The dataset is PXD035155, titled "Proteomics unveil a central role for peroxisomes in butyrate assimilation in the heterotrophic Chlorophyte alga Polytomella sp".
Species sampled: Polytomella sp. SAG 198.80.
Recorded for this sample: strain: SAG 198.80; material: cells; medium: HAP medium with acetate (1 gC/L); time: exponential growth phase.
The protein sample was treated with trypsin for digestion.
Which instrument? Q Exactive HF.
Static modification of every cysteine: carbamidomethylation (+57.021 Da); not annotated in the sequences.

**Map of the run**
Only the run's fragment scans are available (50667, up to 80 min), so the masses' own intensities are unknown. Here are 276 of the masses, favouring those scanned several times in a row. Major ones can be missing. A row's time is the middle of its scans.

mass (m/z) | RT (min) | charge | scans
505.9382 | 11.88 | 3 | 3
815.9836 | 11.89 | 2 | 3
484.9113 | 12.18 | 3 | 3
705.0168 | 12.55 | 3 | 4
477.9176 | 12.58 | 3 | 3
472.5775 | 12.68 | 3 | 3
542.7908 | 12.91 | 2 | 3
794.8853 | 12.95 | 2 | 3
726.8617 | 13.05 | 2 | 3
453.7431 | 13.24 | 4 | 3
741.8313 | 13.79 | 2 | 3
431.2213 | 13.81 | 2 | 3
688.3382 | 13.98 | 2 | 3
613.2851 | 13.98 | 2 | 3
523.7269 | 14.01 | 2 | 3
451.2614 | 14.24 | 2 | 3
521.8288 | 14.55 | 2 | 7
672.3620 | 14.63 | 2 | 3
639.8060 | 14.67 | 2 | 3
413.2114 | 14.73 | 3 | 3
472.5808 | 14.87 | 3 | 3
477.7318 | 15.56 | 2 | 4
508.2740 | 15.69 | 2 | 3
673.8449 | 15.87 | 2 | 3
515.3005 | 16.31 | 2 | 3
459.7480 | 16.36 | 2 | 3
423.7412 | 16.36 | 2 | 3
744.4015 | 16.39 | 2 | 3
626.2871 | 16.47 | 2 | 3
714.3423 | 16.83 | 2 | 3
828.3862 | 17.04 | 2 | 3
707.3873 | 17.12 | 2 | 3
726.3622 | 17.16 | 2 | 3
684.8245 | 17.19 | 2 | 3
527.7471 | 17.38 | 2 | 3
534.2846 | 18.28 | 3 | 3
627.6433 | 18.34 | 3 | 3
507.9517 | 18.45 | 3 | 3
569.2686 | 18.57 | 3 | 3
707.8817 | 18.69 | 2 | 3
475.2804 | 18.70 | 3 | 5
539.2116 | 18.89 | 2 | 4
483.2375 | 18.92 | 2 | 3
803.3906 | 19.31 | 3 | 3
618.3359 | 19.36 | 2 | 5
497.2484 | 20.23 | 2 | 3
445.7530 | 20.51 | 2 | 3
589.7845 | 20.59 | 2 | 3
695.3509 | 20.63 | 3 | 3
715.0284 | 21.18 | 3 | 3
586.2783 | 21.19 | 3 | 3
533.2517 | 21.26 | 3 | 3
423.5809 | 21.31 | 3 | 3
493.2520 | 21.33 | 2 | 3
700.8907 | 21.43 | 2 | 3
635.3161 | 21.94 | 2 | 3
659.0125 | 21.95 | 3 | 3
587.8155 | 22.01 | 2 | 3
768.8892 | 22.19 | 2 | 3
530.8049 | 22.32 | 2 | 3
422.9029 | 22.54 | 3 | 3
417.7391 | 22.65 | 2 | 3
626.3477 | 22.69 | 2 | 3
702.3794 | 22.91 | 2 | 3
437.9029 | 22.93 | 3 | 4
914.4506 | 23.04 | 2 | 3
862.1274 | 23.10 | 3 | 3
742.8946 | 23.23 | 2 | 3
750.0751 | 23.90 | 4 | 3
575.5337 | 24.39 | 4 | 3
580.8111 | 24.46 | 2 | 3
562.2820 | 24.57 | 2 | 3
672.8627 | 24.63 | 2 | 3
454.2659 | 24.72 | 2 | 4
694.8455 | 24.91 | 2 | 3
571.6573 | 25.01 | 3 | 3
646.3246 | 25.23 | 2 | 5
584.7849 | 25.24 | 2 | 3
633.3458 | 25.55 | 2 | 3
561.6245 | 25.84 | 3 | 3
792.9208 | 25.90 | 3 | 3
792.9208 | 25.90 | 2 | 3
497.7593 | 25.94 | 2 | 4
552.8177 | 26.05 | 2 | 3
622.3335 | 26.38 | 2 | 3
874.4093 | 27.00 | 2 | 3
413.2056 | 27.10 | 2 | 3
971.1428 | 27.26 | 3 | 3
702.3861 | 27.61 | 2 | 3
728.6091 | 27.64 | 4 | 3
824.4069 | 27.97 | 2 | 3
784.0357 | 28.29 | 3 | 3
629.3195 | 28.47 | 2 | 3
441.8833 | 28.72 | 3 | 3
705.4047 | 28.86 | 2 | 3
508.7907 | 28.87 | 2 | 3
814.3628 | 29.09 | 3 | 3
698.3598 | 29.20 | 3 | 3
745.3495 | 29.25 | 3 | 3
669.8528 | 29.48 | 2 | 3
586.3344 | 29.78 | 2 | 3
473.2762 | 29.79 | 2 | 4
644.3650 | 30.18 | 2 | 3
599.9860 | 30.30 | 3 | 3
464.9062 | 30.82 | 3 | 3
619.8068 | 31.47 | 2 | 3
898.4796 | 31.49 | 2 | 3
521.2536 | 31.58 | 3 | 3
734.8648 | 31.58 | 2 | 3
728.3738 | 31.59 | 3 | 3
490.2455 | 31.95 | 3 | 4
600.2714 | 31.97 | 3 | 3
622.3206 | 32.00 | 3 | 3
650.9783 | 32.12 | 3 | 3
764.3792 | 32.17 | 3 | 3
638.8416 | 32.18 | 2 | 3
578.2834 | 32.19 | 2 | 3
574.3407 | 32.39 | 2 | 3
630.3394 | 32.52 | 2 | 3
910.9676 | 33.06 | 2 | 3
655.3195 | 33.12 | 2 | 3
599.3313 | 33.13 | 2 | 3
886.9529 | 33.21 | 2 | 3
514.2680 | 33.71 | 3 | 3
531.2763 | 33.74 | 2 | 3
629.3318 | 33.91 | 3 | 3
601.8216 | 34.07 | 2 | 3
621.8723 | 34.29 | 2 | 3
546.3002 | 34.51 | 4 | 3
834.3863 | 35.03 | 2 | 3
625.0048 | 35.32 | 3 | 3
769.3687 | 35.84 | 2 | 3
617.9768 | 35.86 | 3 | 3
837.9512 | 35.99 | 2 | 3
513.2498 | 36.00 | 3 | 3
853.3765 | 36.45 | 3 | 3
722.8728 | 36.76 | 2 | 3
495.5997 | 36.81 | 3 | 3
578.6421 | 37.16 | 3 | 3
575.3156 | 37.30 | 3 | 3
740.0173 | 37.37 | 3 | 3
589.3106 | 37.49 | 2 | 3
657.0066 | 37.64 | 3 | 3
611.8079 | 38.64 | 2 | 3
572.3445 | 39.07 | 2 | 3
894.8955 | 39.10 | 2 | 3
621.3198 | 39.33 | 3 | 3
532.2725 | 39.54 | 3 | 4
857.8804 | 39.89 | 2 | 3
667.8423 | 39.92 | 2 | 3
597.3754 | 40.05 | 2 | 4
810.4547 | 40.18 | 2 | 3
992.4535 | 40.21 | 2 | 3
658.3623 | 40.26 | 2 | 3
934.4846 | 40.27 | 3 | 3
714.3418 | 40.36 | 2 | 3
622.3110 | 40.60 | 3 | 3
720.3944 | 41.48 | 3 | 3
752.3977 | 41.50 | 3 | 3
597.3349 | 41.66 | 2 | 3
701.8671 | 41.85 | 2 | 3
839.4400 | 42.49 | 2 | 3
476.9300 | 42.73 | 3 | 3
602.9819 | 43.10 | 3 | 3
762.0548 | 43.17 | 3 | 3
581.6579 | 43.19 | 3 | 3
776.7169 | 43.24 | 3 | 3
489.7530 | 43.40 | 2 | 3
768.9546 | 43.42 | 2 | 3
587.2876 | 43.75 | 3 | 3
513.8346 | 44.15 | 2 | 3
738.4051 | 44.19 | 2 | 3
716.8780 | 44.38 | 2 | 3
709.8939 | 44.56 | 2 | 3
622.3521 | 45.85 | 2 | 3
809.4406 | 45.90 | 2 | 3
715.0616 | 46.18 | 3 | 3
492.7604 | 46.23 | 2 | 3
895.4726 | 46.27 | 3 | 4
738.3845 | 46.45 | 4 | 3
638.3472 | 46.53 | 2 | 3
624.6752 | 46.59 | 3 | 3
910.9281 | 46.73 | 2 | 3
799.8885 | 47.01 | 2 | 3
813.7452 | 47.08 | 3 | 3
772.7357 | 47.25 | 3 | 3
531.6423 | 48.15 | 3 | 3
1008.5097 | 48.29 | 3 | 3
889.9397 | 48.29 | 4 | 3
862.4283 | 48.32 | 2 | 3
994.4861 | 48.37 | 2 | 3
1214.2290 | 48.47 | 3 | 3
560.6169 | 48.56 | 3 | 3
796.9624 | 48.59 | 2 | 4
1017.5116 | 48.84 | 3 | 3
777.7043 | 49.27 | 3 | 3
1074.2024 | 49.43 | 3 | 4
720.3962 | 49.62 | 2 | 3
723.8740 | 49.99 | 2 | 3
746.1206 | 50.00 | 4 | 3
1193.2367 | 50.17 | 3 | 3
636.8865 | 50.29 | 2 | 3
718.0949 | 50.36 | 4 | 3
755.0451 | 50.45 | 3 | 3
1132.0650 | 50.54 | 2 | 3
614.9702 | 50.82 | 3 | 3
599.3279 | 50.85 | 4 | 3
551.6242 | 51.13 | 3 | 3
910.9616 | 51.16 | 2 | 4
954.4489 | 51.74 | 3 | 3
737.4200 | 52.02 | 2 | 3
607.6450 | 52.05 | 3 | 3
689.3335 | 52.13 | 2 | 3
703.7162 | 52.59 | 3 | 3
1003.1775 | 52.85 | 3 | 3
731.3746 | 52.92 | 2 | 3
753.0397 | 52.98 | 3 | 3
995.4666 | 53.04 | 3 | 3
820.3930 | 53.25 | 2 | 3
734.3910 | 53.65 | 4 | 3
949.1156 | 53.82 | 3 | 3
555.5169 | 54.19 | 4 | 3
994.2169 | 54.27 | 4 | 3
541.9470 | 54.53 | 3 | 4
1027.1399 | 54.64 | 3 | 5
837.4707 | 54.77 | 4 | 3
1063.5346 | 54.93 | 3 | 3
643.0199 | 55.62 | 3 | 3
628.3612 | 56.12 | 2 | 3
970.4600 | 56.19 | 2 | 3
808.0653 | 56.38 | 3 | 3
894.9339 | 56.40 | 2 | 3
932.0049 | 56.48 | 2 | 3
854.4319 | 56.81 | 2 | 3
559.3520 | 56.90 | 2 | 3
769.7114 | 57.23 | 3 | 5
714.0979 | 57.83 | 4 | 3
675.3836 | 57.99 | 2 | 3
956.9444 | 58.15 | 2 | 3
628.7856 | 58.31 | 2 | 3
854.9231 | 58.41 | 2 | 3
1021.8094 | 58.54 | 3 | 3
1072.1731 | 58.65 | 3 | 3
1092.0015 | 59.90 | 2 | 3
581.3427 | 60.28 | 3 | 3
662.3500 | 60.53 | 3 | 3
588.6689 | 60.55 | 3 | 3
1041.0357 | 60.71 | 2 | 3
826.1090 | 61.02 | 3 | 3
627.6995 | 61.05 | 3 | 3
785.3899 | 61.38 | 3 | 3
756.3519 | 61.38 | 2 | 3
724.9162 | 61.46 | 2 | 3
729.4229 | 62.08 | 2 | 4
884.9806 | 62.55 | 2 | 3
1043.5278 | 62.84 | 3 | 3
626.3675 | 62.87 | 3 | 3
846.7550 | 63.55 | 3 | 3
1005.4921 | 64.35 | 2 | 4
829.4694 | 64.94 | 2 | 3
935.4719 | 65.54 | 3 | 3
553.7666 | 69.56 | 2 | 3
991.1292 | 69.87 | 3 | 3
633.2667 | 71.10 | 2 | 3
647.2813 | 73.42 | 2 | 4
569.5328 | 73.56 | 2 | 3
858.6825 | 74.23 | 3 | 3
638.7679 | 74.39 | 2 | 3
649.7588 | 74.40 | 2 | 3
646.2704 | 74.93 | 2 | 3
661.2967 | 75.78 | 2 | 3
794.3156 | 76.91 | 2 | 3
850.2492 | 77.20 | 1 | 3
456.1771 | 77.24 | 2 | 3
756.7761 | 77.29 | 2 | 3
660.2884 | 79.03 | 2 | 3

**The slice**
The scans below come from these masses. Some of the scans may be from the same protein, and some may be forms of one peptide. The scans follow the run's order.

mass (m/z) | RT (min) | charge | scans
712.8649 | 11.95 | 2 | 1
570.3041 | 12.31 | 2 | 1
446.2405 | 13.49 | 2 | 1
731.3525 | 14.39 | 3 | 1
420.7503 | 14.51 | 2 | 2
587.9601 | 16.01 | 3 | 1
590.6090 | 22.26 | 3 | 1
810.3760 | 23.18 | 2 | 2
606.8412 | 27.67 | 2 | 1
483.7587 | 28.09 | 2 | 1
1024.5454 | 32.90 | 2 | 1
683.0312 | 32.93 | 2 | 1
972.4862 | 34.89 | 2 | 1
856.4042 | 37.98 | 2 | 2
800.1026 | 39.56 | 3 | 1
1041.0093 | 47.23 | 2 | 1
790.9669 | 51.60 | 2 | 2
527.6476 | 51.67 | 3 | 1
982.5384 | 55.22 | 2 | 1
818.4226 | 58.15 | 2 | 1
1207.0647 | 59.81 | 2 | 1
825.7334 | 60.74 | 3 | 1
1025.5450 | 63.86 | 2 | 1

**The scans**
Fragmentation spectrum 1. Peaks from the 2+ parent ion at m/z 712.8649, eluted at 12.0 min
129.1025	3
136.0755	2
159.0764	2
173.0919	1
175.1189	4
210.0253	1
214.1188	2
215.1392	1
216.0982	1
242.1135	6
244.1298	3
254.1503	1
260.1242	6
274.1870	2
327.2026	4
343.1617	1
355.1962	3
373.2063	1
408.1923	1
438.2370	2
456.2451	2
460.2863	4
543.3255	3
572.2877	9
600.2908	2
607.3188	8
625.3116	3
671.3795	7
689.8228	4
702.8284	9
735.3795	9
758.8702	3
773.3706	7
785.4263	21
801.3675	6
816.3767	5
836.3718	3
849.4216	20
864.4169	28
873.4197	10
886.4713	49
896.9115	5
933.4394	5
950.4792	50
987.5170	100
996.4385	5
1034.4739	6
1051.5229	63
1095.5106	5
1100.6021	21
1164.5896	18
Assigned peaks: {"y1 +R": 175.1189, "y2 +V": 274.1870, "y4 +SV": 460.2863, "y5 +M[Oxidation]": 607.3188, "y6 +Q": 735.3795, "y7 +N": 849.4216, "y8 +T": 950.4792, "y9 +T": 1051.5229, "y10 +L": 1164.5896, "b2 +TG": 159.0764, "b3 +T": 260.1242, "b4 +L": 373.2063, "y5-CH4SO": 543.3255, "y6-CH4SO": 671.3795, "y7-CH4SO": 785.4263, "y8-CH4SO": 886.4713, "y8-NH3": 933.4394, "y9-CH4SO": 987.5170, "y10-CH4SO": 1100.6021, "b3-H2O": 242.1135, "b4-H2O": 355.1962, "b5-H2O": 456.2451}
Suggested sequence: TGTLTTNQM[Oxidation]SVVR with an M+1 precursor
Confidence in the match: secure, 99%
Protein: P-type Ca(2+) transporter (PPAR00522_LOCUS7380, A0A7S0UWQ2, Polytomella parva)

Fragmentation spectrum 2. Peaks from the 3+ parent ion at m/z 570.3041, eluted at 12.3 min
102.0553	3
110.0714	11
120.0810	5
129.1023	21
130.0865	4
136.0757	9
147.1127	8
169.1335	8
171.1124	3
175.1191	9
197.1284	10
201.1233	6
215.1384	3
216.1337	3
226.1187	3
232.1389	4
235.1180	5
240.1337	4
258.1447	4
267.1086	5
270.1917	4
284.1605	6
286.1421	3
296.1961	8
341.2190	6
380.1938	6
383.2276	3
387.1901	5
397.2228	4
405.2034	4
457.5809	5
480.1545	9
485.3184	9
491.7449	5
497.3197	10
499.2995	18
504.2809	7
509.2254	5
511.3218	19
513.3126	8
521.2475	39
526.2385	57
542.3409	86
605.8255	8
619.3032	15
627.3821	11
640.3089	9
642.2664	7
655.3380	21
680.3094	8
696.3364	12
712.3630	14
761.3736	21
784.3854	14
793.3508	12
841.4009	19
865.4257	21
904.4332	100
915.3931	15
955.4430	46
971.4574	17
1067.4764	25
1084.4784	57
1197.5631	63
Assigned peaks: {"y1 +K": 147.1127, "y3 +EE": 405.2034, "y5 +LH": 655.3380, "y6 +E": 784.3854, "y7 +G": 841.4009, "y8 +N": 955.4430, "y9 +E": 1084.4784, "y10 +L": 1197.5631, "b2 +KS": 216.1337, "b5 +PVV": 511.3218, "y1-H2O": 129.1023, "y1-NH3": 130.0865, "y2-H2O": 258.1447, "y3-H2O": 387.1901, "y9-NH3": 1067.4764, "y11-NH3(2+)": 640.3089, "int. SPV": 284.1605, "int. PVV": 296.1961, "int. ELH": 380.1938, "int. SPVV": 383.2276, "E immonium": 102.0553, "H immonium": 110.0714}
Suggested sequence: KSPVVLENGELHEEK with an M+1 precursor
Confidence in the match: secure, 99%
Protein: P-type Ca(2+) transporter (PPAR00522_LOCUS7380, A0A7S0UWQ2, Polytomella parva)

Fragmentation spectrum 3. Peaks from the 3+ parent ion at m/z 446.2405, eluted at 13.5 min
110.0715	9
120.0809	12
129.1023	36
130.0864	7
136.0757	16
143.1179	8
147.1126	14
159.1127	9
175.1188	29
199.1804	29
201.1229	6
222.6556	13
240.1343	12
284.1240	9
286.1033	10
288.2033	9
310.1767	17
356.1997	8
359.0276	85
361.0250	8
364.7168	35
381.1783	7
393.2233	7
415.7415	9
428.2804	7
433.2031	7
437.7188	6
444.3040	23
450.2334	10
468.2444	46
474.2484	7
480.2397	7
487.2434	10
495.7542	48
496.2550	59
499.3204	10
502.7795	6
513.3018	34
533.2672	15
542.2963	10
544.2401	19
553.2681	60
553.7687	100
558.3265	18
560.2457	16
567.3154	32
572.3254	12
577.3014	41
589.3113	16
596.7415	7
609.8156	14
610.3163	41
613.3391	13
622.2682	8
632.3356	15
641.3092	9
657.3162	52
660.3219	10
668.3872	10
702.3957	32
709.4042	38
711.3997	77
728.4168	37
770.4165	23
Assigned peaks: {"y1 +K": 147.1126, "y2 +Y": 310.1767, "y4 +GT": 468.2444, "y5 +V": 567.3154, "b5": 542.2963, "b6 +D": 657.3162, "b7 +L": 770.4165, "y1-H2O": 129.1023, "y1-NH3": 130.0864, "y4-H2O": 450.2334, "Y immonium": 136.0757}
Suggested sequence: LKDGQDLVGTYK
Confidence in the match: secure, 99%
Protein: Coatomer subunit zeta (PPAR00522_LOCUS8762, A0A7S0UUI0, Polytomella parva)

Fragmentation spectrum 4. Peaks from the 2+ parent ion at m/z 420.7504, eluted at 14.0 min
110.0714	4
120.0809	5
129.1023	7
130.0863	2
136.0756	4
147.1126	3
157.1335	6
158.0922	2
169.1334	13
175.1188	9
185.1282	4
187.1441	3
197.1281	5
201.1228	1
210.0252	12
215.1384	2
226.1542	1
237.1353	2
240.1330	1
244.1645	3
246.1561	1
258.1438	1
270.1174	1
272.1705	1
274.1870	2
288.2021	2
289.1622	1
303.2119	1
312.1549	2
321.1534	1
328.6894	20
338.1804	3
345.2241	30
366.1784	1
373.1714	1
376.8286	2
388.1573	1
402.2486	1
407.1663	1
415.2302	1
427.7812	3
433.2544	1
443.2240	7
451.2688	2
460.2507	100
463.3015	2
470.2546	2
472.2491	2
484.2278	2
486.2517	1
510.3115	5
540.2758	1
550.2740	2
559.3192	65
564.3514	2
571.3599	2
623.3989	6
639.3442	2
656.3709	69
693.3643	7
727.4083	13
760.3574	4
Assigned peaks: {"y1 +R": 175.1188, "y2 +I": 288.2021, "y3 +G": 345.2241, "y4 +N[Deamidated]": 460.2507, "y5 +V": 559.3192, "y6 +P": 656.3709, "y6(2+)": 328.6894, "y7 +A": 727.4083, "b2 +IA": 185.1282, "y1-NH3": 158.0922, "y4-NH3": 443.2240, "y6-NH3": 639.3442, "a2": 157.1335, "int. PV-CO": 169.1334, "int. PV": 197.1281, "int. PVN[Deamidated]": 312.1549}
Suggested sequence: IAPVN[Deamidated]GIR
Confidence in the match: secure, 99%
Protein: HTH La-type RNA-binding domain-containing protein (PPAR00522_LOCUS3553, A0A7S0YBD1, Polytomella parva)

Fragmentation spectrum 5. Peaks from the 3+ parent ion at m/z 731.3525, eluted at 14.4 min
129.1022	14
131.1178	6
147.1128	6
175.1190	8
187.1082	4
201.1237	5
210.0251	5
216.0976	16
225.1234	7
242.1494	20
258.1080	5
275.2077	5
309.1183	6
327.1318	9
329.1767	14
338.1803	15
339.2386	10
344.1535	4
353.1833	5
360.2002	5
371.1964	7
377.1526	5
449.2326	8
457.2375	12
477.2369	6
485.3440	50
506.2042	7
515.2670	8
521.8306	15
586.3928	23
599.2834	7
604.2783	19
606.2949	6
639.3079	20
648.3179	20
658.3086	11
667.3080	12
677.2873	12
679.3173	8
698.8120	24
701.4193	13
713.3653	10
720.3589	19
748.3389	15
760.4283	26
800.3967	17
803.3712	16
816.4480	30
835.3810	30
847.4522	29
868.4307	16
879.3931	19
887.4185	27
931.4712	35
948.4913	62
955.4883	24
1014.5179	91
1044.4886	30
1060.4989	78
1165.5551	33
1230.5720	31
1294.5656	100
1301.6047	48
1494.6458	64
Assigned peaks: {"y1 +K": 147.1128, "y2 +K": 275.2077, "y4 +PL": 485.3440, "y5 +T": 586.3928, "y6 +D": 701.4193, "y7 +D": 816.4480, "y8 +D": 931.4712, "y9 +E": 1060.4989, "y10(2+) +M[Oxidation]": 604.2783, "y11 +S": 1294.5656, "y13 +EA": 1494.6458, "b2 +IQ": 242.1494, "b3 +S": 329.1767, "b4 +Q": 457.2375, "y1-H2O": 129.1022, "b2-NH3": 225.1234, "int. PLK": 339.2386, "int. QSQ": 344.1535}
Suggested sequence: IQSQLQEASM[Oxidation]EDDDTPLKK
Confidence in the match: secure, 99%
Protein: P-type Ca(2+) transporter (PPAR00522_LOCUS7380, A0A7S0UWQ2, Polytomella parva)

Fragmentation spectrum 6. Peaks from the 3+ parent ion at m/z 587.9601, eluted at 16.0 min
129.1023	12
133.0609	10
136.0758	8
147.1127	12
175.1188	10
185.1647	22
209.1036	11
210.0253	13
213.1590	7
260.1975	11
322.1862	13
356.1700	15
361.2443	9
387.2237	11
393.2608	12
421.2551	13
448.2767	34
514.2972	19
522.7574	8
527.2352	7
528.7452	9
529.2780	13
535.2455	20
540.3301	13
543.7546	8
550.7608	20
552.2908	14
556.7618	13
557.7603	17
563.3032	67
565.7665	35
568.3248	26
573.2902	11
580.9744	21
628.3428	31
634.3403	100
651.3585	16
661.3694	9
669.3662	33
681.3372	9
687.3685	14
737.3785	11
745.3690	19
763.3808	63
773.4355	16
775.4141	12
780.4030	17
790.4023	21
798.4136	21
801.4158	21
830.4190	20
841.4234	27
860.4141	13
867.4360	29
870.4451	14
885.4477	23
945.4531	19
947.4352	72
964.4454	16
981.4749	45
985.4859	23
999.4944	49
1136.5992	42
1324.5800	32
Assigned peaks: {"y1 +K": 147.1127, "y2 +L": 260.1975, "y3 +T": 361.2443, "y4 +S": 448.2767, "y5 +D": 563.3032, "y6 +A": 634.3403, "y7 +E": 763.3808, "b2 +VL": 213.1590, "b4 +AH": 421.2551, "b5 +F": 568.3248, "b6 +T": 669.3662, "b7 +E": 798.4136, "b8 +S": 885.4477, "b9 +N": 999.4944, "y1-H2O": 129.1023, "y7-H2O": 745.3690, "y9-NH3": 947.4352, "y12-NH3": 1324.5800, "b6-H2O": 651.3585, "b7-H2O": 780.4030, "b8-H2O": 867.4360, "b9-H2O": 981.4749, "a2": 185.1647, "a4": 393.2608, "a5": 540.3301, "int. AH": 209.1036, "int. LAH": 322.1862, "int. AHF": 356.1700}
Suggested sequence: VLAHFTESNEADSTLK
Confidence in the match: secure, 99%
Protein: Cytosol aminopeptidase domain-containing protein (PPAR00522_LOCUS12525, A0A7S0V3D5, Polytomella parva)

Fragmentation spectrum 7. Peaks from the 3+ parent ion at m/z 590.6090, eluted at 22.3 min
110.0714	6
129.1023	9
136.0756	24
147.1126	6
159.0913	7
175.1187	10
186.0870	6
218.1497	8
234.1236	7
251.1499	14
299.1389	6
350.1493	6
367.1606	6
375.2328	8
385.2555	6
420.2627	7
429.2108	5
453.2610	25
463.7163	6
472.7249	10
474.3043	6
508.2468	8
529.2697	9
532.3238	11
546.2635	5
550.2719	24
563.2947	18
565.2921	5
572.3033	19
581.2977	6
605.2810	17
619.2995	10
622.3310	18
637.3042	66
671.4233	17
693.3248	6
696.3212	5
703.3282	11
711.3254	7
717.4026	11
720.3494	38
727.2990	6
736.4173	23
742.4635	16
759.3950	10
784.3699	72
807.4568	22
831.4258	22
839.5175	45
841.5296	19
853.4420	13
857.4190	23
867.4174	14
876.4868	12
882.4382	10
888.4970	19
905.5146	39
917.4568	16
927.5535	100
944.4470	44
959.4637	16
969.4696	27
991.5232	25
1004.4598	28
Assigned peaks: {"y1 +K": 147.1126, "y2 +A": 218.1497, "y7": 720.3494, "y8 +H": 857.4190, "y8(2+)": 429.2108, "y9 +S": 944.4470, "y9(2+)": 472.7249, "y10(2+) +L": 529.2697, "y1-H2O": 129.1023, "y7-NH3": 703.3282, "y9-H2O(2+)": 463.7163, "H immonium": 110.0714, "Y immonium": 136.0756, "W immonium": 159.0913}
Suggested sequence: EAYYWLSHNTATDAK
Confidence in the match: probable, 90%
Protein: STT3/PglB/AglB core domain-containing protein (PPAR00522_LOCUS9186, A0A7S0YF07, Polytomella parva)

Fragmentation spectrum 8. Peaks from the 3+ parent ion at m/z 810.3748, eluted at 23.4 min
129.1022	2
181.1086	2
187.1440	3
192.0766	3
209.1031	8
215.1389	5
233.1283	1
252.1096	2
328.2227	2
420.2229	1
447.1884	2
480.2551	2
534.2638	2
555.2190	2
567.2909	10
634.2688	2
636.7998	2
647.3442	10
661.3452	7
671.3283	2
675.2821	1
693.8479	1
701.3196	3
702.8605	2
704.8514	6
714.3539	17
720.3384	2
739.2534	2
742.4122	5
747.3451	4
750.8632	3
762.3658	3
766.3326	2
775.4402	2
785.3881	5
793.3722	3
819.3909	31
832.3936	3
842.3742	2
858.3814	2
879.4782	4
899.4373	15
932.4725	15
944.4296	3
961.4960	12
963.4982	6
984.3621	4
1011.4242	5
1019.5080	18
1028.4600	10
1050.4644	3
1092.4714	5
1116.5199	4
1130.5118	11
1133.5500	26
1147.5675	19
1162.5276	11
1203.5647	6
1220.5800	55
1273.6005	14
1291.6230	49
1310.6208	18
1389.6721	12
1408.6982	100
Assigned peaks: {"y4": 480.2551, "y5 +S": 567.2909, "y6 +F": 714.3539, "y7 +A": 785.3881, "y8 +N": 899.4373, "b2(2+) +KK": 129.1022, "b10(2+)": 636.7998, "b11(2+) +E": 701.3196, "b14(2+) +ENA": 858.3814}
Suggested sequence: KKELQEEEEEEENAFSFTGR
Confidence in the match: probable, 90%
Protein: P-type Ca(2+) transporter (PPAR00522_LOCUS7380, A0A7S0UWQ2, Polytomella parva)

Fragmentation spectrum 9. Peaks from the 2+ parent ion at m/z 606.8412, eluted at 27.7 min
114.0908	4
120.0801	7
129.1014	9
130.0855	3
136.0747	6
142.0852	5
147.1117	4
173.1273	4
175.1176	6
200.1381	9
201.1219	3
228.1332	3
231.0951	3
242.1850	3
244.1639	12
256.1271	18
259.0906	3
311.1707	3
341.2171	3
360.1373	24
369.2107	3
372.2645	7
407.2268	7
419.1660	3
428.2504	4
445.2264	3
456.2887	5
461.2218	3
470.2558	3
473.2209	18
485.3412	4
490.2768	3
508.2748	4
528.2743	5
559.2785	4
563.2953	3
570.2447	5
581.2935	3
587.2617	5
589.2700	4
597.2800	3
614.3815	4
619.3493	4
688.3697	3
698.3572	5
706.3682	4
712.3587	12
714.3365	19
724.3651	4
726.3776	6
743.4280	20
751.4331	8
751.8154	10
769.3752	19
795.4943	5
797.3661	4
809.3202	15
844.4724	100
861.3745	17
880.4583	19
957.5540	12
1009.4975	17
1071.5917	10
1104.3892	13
Assigned peaks: {"y1 +K": 147.1117, "y2 +P": 244.1639, "y4 +IK": 485.3412, "y5 +E": 614.3815, "y6 +E": 743.4280, "y7 +T": 844.4724, "y8 +I": 957.5540, "y9 +N": 1071.5917, "b1 +[Acetyl]-V": 142.0852, "b2 +N": 256.1271, "b3 +I": 369.2107, "b4 +T": 470.2558, "y1-H2O": 129.1014, "y1-NH3": 130.0855, "b5-H2O": 581.2935, "a1": 114.0908, "a2": 228.1332, "a3": 341.2171, "int. TEE": 360.1373, "int. ITEE": 473.2209}
Suggested sequence: [Acetyl]-VNITEEIKPK
Confidence in the match: secure, 99%
Protein: HTH La-type RNA-binding domain-containing protein (PPAR00522_LOCUS3553, A0A7S0YBD1, Polytomella parva)

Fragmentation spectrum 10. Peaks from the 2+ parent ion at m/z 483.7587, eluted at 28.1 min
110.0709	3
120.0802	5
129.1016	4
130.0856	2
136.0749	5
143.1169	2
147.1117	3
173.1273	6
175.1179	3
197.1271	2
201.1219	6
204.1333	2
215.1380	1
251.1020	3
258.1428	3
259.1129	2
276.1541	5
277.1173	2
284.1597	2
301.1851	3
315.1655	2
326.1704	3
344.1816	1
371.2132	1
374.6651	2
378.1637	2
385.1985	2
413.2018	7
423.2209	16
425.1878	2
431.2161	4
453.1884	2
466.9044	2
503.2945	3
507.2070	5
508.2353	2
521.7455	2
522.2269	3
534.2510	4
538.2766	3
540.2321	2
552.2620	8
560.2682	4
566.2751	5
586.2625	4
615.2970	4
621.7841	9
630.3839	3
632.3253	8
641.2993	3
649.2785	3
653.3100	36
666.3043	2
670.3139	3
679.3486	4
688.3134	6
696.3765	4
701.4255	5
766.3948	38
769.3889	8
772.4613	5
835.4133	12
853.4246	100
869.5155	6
Assigned peaks: {"y1 +K": 147.1117, "y2 +E": 276.1541, "y3 +F": 423.2209, "y4 +E": 552.2620, "y5 +T": 653.3100, "y6 +L": 766.3948, "y7 +S": 853.4246, "b2 +IS": 201.1219, "y1-H2O": 129.1016, "y1-NH3": 130.0856, "y2-H2O": 258.1428, "y4-H2O": 534.2510, "y7-H2O": 835.4133, "a2": 173.1273, "int. LT-H2O": 197.1271, "int. LT": 215.1380, "int. EF": 277.1173, "int. LTE-H2O": 326.1704, "int. LTE": 344.1816, "int. TEF": 378.1637, "int. TEFE": 507.2070, "F immonium": 120.0802}
Suggested sequence: ISLTEFEK
Confidence in the match: secure, 99%
Protein: Cytosol aminopeptidase domain-containing protein (PPAR00522_LOCUS12525, A0A7S0V3D5, Polytomella parva)

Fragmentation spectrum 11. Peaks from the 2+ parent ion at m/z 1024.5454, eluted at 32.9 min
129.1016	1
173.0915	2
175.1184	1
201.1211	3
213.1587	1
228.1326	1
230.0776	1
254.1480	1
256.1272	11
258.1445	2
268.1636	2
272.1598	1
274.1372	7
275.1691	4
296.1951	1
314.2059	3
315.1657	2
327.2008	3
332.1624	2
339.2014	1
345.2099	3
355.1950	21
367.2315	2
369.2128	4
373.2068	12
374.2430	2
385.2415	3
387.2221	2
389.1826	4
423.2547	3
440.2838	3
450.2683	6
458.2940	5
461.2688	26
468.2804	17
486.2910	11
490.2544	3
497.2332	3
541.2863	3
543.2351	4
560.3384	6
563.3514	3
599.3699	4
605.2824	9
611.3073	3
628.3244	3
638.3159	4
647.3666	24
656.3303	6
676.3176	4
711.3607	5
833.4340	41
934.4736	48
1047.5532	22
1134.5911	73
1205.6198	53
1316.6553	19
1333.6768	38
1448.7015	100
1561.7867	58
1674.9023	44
Assigned peaks: {"y2 +QK": 275.1691, "y3 +V": 374.2430, "y4 +S": 461.2688, "y5 +V": 560.3384, "y6 +S": 647.3666, "y8 +GE": 833.4340, "y9 +T": 934.4736, "y10 +L": 1047.5532, "y11 +S": 1134.5911, "y12 +A": 1205.6198, "y13 +Q": 1333.6768, "y14 +D": 1448.7015, "y15 +I": 1561.7867, "y16 +L": 1674.9023, "b2 +TA": 173.0915, "b3 +T": 274.1372, "b4 +V": 373.2068, "b5 +L": 486.2910, "b6 +I": 599.3699, "y1-H2O": 129.1016, "y2-NH3": 258.1445, "y13-NH3": 1316.6553, "b3-H2O": 256.1272, "b4-H2O": 355.1950, "b5-H2O": 468.2804, "a4": 345.2099, "a5": 458.2940, "int. TV": 201.1211, "int. VL": 213.1587, "int. VQ": 228.1326, "int. ATV-H2O": 254.1480, "int. ATV": 272.1598, "int. TVL-H2O": 296.1951, "int. TVL": 314.2059, "int. SVQ": 315.1657, "int. ATVL": 385.2415}
Suggested sequence: TATVLIDQASLTGESVSVQK with an M+1 precursor
Confidence in the match: secure, 99%
Protein: P-type Ca(2+) transporter (PPAR00522_LOCUS7380, A0A7S0UWQ2, Polytomella parva)

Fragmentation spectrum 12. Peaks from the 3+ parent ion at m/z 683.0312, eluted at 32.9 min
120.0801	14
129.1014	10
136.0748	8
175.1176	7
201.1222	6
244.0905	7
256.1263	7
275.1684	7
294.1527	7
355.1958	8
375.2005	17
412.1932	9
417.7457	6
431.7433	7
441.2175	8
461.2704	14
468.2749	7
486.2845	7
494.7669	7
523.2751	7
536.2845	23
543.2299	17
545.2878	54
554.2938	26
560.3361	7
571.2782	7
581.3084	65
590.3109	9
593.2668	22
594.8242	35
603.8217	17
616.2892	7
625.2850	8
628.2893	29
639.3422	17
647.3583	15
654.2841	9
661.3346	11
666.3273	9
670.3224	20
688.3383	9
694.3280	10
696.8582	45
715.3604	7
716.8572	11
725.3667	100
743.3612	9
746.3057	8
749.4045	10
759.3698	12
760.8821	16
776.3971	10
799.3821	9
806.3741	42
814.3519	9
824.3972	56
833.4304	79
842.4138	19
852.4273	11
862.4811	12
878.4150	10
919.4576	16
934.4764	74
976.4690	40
Assigned peaks: {"y2 +QK": 275.1684, "y4 +SV": 461.2704, "y5 +V": 560.3361, "y6 +S": 647.3583, "y8 +GE": 833.4304, "y9 +T": 934.4764, "b5": 486.2845, "y1-H2O": 129.1014, "b3-H2O": 256.1263, "b4-H2O": 355.1958, "b5-H2O": 468.2749}
Suggested sequence: TATVLIDQASLTGESVSVQK
Confidence in the match: probable, 90%
Protein: P-type Ca(2+) transporter (PPAR00522_LOCUS7380, A0A7S0UWQ2, Polytomella parva)

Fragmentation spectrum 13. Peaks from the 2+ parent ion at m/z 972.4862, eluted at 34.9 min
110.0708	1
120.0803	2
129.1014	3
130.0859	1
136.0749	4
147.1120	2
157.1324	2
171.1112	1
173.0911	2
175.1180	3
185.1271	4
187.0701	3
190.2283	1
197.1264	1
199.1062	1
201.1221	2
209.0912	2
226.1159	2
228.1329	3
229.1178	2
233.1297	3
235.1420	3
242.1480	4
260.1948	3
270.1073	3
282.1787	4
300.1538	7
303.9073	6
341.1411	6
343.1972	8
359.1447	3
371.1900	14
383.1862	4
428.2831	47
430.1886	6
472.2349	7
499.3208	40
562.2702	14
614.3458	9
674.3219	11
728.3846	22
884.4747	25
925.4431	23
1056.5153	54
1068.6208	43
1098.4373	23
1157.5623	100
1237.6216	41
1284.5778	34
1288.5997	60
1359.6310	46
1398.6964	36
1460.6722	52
Assigned peaks: {"y1 +K": 147.1120, "y2 +L": 260.1948, "y4 +PA": 428.2831, "y5 +A": 499.3208, "y6 +D": 614.3458, "y7 +N": 728.3846, "y9 +GV": 884.4747, "y11 +GD": 1056.5153, "y12 +T": 1157.5623, "y13 +M": 1288.5997, "y14 +A": 1359.6310, "b2 +AL": 185.1271, "b3 +G": 242.1480, "b4 +E": 371.1900, "y1-H2O": 129.1014, "y1-NH3": 130.0859, "a2": 157.1324, "a4": 343.1972, "int. LG": 171.1112, "int. TA": 173.0911, "int. GE": 187.0701, "int. PAL": 282.1787, "int. LGE": 300.1538}
Suggested sequence: ALGEITAMTGDGVNDAPALK
Confidence in the match: secure, 99%
Protein: P-type Ca(2+) transporter (PPAR00522_LOCUS7380, A0A7S0UWQ2, Polytomella parva)

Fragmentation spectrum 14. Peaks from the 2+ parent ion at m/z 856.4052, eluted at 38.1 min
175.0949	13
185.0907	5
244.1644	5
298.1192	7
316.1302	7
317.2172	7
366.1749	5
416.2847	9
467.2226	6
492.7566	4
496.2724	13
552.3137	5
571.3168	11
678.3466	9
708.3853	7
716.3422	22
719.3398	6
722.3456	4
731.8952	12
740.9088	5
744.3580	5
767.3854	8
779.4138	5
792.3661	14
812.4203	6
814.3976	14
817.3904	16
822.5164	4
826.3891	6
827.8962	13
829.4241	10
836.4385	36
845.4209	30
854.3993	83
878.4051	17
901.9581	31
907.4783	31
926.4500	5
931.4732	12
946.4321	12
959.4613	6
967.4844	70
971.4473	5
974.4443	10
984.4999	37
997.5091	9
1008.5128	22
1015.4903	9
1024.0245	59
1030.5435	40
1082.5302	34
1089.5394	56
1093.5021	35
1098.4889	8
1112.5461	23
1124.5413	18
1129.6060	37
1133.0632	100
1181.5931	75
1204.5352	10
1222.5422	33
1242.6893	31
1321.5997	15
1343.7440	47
Assigned peaks: {"y6": 716.3422, "y7 +T": 817.3904, "y8 +E": 946.4321, "y11 +VEF": 1321.5997, "y14(2+) +SVF": 827.8962, "b10": 1093.5021, "b11 +E": 1222.5422, "b11-H2O": 1204.5352}
Suggested sequence: GSVFVEFETPEDVEK
Confidence in the match: probable, 90%
Protein: HTH La-type RNA-binding domain-containing protein (PPAR00522_LOCUS3553, A0A7S0YBD1, Polytomella parva)

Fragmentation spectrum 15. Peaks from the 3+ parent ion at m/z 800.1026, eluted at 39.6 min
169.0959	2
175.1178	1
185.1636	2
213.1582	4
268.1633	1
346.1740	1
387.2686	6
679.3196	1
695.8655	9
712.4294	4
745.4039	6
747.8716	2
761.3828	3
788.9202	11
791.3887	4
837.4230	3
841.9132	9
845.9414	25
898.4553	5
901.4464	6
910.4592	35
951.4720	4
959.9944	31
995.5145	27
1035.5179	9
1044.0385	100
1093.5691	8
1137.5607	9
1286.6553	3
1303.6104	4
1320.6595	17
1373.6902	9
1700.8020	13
Assigned peaks: {"y1 +R": 175.1178, "y3 +VI": 387.2686, "y6 +PLD": 712.4294, "y12(2+)": 695.8655, "y13(2+) +V": 745.4039, "y14(2+) +S": 788.9202, "y15(2+) +N": 845.9414, "y16(2+) +E": 910.4592, "y17(2+) +V": 959.9944, "y18(2+) +A": 995.5145, "y19(2+) +P": 1044.0385, "y20(2+) +V": 1093.5691, "b2 +VL": 213.1582, "y15-NH3(2+)": 837.4230, "y19-NH3(2+)": 1035.5179, "a2": 185.1636, "int. PA": 169.0959, "int. VPA": 268.1633}
Suggested sequence: VLVPAVENSVSANSYRPLDVIR
Confidence in the match: secure, 99%
Protein: Cytosol aminopeptidase domain-containing protein (PPAR00522_LOCUS12525, A0A7S0V3D5, Polytomella parva)

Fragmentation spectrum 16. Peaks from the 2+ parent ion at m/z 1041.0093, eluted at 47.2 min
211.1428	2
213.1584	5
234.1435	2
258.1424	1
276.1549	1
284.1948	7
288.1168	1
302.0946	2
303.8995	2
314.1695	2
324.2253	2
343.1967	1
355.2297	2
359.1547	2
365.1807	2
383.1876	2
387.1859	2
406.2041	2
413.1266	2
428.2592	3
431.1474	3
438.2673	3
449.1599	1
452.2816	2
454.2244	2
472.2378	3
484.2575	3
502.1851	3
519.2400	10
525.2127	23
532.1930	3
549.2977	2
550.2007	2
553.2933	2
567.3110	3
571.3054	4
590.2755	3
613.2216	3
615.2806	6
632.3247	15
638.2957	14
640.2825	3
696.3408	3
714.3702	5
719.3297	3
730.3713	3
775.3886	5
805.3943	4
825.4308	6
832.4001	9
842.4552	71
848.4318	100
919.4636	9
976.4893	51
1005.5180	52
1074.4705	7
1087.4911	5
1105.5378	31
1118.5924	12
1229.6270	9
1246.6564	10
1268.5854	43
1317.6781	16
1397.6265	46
Assigned peaks: {"y2 +SK": 234.1435, "y3 +M": 365.1807, "y4 +C": 525.2127, "y5 +L": 638.2957, "y7 +PL": 848.4318, "y8 +A": 919.4636, "y11 +YEG": 1268.5854, "y12 +E": 1397.6265, "b2 +VL": 213.1584, "b3 +A": 284.1948, "b4 +A": 355.2297, "b6 +TD": 571.3054, "b9 +LEY": 976.4893, "b10 +E": 1105.5378, "b5-H2O": 438.2673, "b6-H2O": 553.2933, "int. PL": 211.1428, "int. ATD": 288.1168, "int. PLL": 324.2253, "int. AATD": 359.1547, "int. PLLC": 484.2575}
Suggested sequence: VLAATDLEYEGAPLLCMSK
Confidence in the match: secure, 99%
Protein: HTH La-type RNA-binding domain-containing protein (PPAR00522_LOCUS3553, A0A7S0YBD1, Polytomella parva)

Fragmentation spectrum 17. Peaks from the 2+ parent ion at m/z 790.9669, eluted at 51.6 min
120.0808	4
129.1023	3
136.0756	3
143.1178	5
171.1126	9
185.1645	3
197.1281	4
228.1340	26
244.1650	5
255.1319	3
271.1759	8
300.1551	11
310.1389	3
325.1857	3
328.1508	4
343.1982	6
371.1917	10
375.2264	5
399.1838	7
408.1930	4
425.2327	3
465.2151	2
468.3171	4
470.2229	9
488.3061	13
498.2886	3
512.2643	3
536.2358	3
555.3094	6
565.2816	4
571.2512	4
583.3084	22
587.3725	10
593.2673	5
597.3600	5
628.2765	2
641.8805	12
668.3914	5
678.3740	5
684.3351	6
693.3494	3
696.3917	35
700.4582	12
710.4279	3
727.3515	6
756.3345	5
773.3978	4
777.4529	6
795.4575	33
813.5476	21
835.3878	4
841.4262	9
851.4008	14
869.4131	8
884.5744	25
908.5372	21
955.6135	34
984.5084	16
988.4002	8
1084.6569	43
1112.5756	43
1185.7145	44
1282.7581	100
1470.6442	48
Assigned peaks: {"y3 +VEK": 375.2264, "y4 +L": 488.3061, "y5 +V": 587.3725, "y6 +L": 700.4582, "y7 +L": 813.5476, "y8 +A": 884.5744, "y9 +A": 955.6135, "y10 +E": 1084.6569, "y11 +T": 1185.7145, "y12 +P": 1282.7581, "y12(2+)": 641.8805, "b2 +AV": 171.1126, "b3 +G": 228.1340, "y1-H2O": 129.1023, "y13-H2O(2+)": 668.3914, "a2": 143.1178, "int. PTE-H2O": 310.1389, "int. VGAP": 325.1857, "int. PTE": 328.1508, "int. APTE": 399.1838, "int. PTEAA": 470.2229, "int. PTEAAL": 583.3084}
Suggested sequence: AVGAPTEAALLVLVEK
Confidence in the match: secure, 99%
Protein: P-type Ca(2+) transporter (PPAR00522_LOCUS7380, A0A7S0UWQ2, Polytomella parva)

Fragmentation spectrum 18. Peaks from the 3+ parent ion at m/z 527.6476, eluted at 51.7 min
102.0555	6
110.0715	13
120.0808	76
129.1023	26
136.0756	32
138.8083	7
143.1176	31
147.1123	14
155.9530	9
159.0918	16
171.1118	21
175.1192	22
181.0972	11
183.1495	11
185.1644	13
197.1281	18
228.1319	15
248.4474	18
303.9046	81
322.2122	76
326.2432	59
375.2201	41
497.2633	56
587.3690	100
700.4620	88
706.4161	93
Same neutral mass as scan 17, in a different charge state and at about the same time. Shared peaks include that scan's b2, b3, y3, y5 and y6.
Assigned peaks: {"y1 +K": 147.1123, "y3 +VE": 375.2201, "y5 +VL": 587.3690, "y6 +L": 700.4620, "b2 +AV": 171.1118, "b3 +G": 228.1319, "b6 +APT": 497.2633, "y1-H2O": 129.1023, "a2": 143.1176, "int. LLV": 326.2432, "E immonium": 102.0555}
Suggested sequence: AVGAPTEAALLVLVEK
Confidence in the match: probable, 90%
Protein: P-type Ca(2+) transporter (PPAR00522_LOCUS7380, A0A7S0UWQ2, Polytomella parva)

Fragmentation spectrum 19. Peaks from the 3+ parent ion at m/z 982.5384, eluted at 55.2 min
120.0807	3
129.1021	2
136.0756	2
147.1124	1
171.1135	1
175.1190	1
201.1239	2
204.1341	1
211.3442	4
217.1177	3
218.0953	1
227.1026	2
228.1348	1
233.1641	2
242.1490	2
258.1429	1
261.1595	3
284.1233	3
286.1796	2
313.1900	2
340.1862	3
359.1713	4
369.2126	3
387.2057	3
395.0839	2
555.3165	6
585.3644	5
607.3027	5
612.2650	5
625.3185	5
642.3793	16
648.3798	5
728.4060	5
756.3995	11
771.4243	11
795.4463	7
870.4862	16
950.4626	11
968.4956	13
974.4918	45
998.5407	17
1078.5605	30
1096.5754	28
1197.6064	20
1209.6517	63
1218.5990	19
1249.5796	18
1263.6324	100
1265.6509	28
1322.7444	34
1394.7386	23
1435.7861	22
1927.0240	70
Assigned peaks: none made
Suggested sequence: none found

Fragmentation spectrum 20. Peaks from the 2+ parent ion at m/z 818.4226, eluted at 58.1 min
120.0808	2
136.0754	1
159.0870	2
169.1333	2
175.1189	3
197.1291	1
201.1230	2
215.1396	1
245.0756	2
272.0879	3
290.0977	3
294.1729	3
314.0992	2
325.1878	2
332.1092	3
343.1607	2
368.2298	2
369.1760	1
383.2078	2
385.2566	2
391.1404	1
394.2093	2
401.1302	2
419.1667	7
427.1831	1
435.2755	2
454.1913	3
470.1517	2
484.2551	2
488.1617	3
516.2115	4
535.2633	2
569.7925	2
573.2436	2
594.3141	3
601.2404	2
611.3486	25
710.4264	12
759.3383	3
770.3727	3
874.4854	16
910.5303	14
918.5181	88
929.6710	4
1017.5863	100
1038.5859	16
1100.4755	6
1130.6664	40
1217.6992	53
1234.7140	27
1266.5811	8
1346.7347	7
Assigned peaks: {"y1 +R": 175.1189, "y3 +FL": 435.2755, "y7": 918.5181, "y8 +V": 1017.5863, "y9 +L": 1130.6664, "y10 +S": 1217.6992, "y11 +E": 1346.7347, "b3 +SSD": 290.0977, "b3-H2O": 272.0879, "b4-H2O": 401.1302, "b5-H2O": 488.1617, "b6-H2O": 601.2404, "int. SL": 201.1230, "int. DE": 245.0756, "int. SDE-H2O": 314.0992, "int. SDE": 332.1092, "int. PWV": 383.2078, "int. VTPW": 484.2551, "F immonium": 120.0808}
Suggested sequence: SSDESLVTPWVFLR
Confidence in the match: secure, 99%
Protein: P-type Ca(2+) transporter (PPAR00522_LOCUS7380, A0A7S0UWQ2, Polytomella parva)
Further peaks fit a co-eluting peptide: ESGLM[Oxidation]LELNDVPVQSLVPEPLR (3+, m/z 817.76): y3 385.2566, y5 611.3486, y8 910.5303, y9 1038.5859, y11 1234.7140

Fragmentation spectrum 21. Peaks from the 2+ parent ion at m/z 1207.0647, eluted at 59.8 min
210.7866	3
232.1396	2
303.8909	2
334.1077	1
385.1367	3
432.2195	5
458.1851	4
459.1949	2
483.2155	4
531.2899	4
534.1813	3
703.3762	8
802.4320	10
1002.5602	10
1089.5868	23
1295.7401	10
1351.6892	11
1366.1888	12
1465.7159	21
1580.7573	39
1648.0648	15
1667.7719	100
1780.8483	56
Assigned peaks: {"y2 +GR": 232.1396, "y4 +AE": 432.2195, "y5 +V": 531.2899, "y7 +TA": 703.3762, "y8 +V": 802.4320, "y10 +SI": 1002.5602, "y11 +S": 1089.5868, "y14 +DNF": 1465.7159, "y15 +D": 1580.7573, "y16 +S": 1667.7719, "y17 +L": 1780.8483, "b5": 534.1813, "b4-H2O": 385.1367, "int. SDM": 334.1077}
Suggested sequence: EASDMVLSDDNFSSIVTAVAEGR
Confidence in the match: secure, 99%
Protein: P-type Ca(2+) transporter (PPAR00522_LOCUS7380, A0A7S0UWQ2, Polytomella parva)

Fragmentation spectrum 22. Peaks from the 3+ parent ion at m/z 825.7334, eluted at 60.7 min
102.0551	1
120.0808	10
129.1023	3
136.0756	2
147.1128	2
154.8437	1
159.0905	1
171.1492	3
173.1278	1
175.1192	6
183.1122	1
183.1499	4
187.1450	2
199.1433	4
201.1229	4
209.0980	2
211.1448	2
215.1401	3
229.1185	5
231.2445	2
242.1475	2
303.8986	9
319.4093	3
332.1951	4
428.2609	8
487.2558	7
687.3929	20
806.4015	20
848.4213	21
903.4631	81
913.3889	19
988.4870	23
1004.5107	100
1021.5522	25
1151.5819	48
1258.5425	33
Assigned peaks: {"y1 +R": 175.1192, "y5": 687.3929, "y7 +SE": 903.4631, "y8 +T": 1004.5107, "y9 +F": 1151.5819, "b7": 848.4213, "int. TI-CO": 187.1450, "int. TI": 215.1401, "E immonium": 102.0551, "F immonium": 120.0808, "W immonium": 159.0905}
Suggested sequence: KDFTIENFEEAFTSENWIVR
Confidence in the match: probable, 90%
Protein: STT3/PglB/AglB core domain-containing protein (PPAR00522_LOCUS9186, A0A7S0YF07, Polytomella parva)

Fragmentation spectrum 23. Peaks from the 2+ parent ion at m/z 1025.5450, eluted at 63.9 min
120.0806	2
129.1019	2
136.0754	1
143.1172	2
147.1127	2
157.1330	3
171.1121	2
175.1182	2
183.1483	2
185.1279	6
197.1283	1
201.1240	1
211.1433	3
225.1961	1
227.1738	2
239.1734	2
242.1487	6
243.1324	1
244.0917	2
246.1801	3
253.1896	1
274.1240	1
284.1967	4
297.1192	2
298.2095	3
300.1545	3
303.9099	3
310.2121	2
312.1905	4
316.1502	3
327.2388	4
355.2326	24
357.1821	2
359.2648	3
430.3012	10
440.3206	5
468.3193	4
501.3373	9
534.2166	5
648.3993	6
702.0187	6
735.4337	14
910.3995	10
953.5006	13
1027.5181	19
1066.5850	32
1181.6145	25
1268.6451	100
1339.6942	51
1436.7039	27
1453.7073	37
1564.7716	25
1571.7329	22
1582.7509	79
Assigned peaks: {"y1 +K": 147.1127, "y2 +V": 246.1801, "y3 +L": 359.2648, "y4 +A": 430.3012, "y5 +A": 501.3373, "y6 +F": 648.3993, "y7 +S": 735.4337, "y8 +W[Dioxidation]": 953.5006, "y9 +L": 1066.5850, "y10 +D": 1181.6145, "y11 +S": 1268.6451, "y12 +A": 1339.6942, "y13 +N": 1453.7073, "y14 +E": 1582.7509, "b2 +AL": 185.1279, "b3 +L": 298.2095, "b4 +G": 355.2326, "b5 +I": 468.3193, "y1-H2O": 129.1019, "y13-NH3": 1436.7039, "y14-H2O": 1564.7716, "a2": 157.1330, "a4": 327.2388, "a5": 440.3206, "int. LG-CO": 143.1172, "int. LG": 171.1121, "int. LL": 227.1738, "int. IE": 243.1324, "int. EN": 244.0917, "int. LLG": 284.1967, "int. GIE": 300.1545, "int. SDL": 316.1502, "int. SDLW[Dioxidation]": 534.2166, "F immonium": 120.0806}
Suggested sequence: ALLGIENASDLW[Dioxidation]SFAALVK
Confidence in the match: probable, 90%
Protein: Cytosol aminopeptidase domain-containing protein (PPAR00522_LOCUS12525, A0A7S0V3D5, Polytomella parva)

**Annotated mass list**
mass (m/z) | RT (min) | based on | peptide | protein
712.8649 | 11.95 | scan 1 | TGTLTTNQM[Oxidation]SVVR with an M+1 precursor | P-type Ca(2+) transporter (A0A7S0UWQ2)
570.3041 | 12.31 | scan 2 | KSPVVLENGELHEEK with an M+1 precursor | P-type Ca(2+) transporter (A0A7S0UWQ2)
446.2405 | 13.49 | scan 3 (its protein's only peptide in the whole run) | LKDGQDLVGTYK | Coatomer subunit zeta (A0A7S0UUI0) (rests on one peptide)
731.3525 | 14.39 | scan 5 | IQSQLQEASM[Oxidation]EDDDTPLKK | P-type Ca(2+) transporter (A0A7S0UWQ2)
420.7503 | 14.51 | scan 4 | IAPVN[Deamidated]GIR | HTH La-type RNA-binding domain-containing protein (A0A7S0YBD1)
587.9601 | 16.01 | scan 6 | VLAHFTESNEADSTLK | Cytosol aminopeptidase domain-containing protein (A0A7S0V3D5)
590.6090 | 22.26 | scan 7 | EAYYWLSHNTATDAK | STT3/PglB/AglB core domain-containing protein (A0A7S0YF07)
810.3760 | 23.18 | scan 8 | KKELQEEEEEEENAFSFTGR | P-type Ca(2+) transporter (A0A7S0UWQ2)
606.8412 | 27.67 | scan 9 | [Acetyl]-VNITEEIKPK | HTH La-type RNA-binding domain-containing protein (A0A7S0YBD1)
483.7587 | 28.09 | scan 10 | ISLTEFEK | Cytosol aminopeptidase domain-containing protein (A0A7S0V3D5)
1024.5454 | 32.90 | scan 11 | TATVLIDQASLTGESVSVQK with an M+1 precursor | P-type Ca(2+) transporter (A0A7S0UWQ2)
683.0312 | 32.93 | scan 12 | TATVLIDQASLTGESVSVQK | P-type Ca(2+) transporter (A0A7S0UWQ2)
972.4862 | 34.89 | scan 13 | ALGEITAMTGDGVNDAPALK | P-type Ca(2+) transporter (A0A7S0UWQ2)
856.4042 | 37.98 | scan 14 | GSVFVEFETPEDVEK | HTH La-type RNA-binding domain-containing protein (A0A7S0YBD1)
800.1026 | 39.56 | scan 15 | VLVPAVENSVSANSYRPLDVIR | Cytosol aminopeptidase domain-containing protein (A0A7S0V3D5)
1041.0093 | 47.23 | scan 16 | VLAATDLEYEGAPLLCMSK | HTH La-type RNA-binding domain-containing protein (A0A7S0YBD1)
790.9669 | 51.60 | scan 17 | AVGAPTEAALLVLVEK | P-type Ca(2+) transporter (A0A7S0UWQ2)
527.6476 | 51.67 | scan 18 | AVGAPTEAALLVLVEK | P-type Ca(2+) transporter (A0A7S0UWQ2)
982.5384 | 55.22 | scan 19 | unknown | -
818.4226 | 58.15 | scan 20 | SSDESLVTPWVFLR | P-type Ca(2+) transporter (A0A7S0UWQ2)
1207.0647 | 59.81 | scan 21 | EASDMVLSDDNFSSIVTAVAEGR | P-type Ca(2+) transporter (A0A7S0UWQ2)
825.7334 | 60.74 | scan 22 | KDFTIENFEEAFTSENWIVR | STT3/PglB/AglB core domain-containing protein (A0A7S0YF07)
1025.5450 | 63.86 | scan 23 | ALLGIENASDLW[Dioxidation]SFAALVK | Cytosol aminopeptidase domain-containing protein (A0A7S0V3D5)

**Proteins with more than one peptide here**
- Scans 1, 2, 5, 8, 11, 12, 13, 17, 18, 20 and 21: 9 peptides of P-type Ca(2+) transporter (PPAR00522_LOCUS7380, A0A7S0UWQ2, Polytomella parva). These scans cover residues 175-194, 240-258, 292-306, 386-398, 550-565, 799-818, 857-876, 894-916 and 988-1001 of its 1224 residues.
- Scans 4, 9, 14 and 16: 4 peptides of HTH La-type RNA-binding domain-containing protein (PPAR00522_LOCUS3553, A0A7S0YBD1, Polytomella parva). These scans cover residues 2-11, 137-144 and 156-189 of its 274 residues.
- Scans 6, 10, 15 and 23: 4 peptides of Cytosol aminopeptidase domain-containing protein (PPAR00522_LOCUS12525, A0A7S0V3D5, Polytomella parva). These scans cover residues 81-96, 119-126, 156-174 and 450-471 of its 520 residues.
- Scans 7 and 22: 2 peptides of STT3/PglB/AglB core domain-containing protein (PPAR00522_LOCUS9186, A0A7S0YF07, Polytomella parva). These scans cover residues 72-86 and 234-253 of its 274 residues.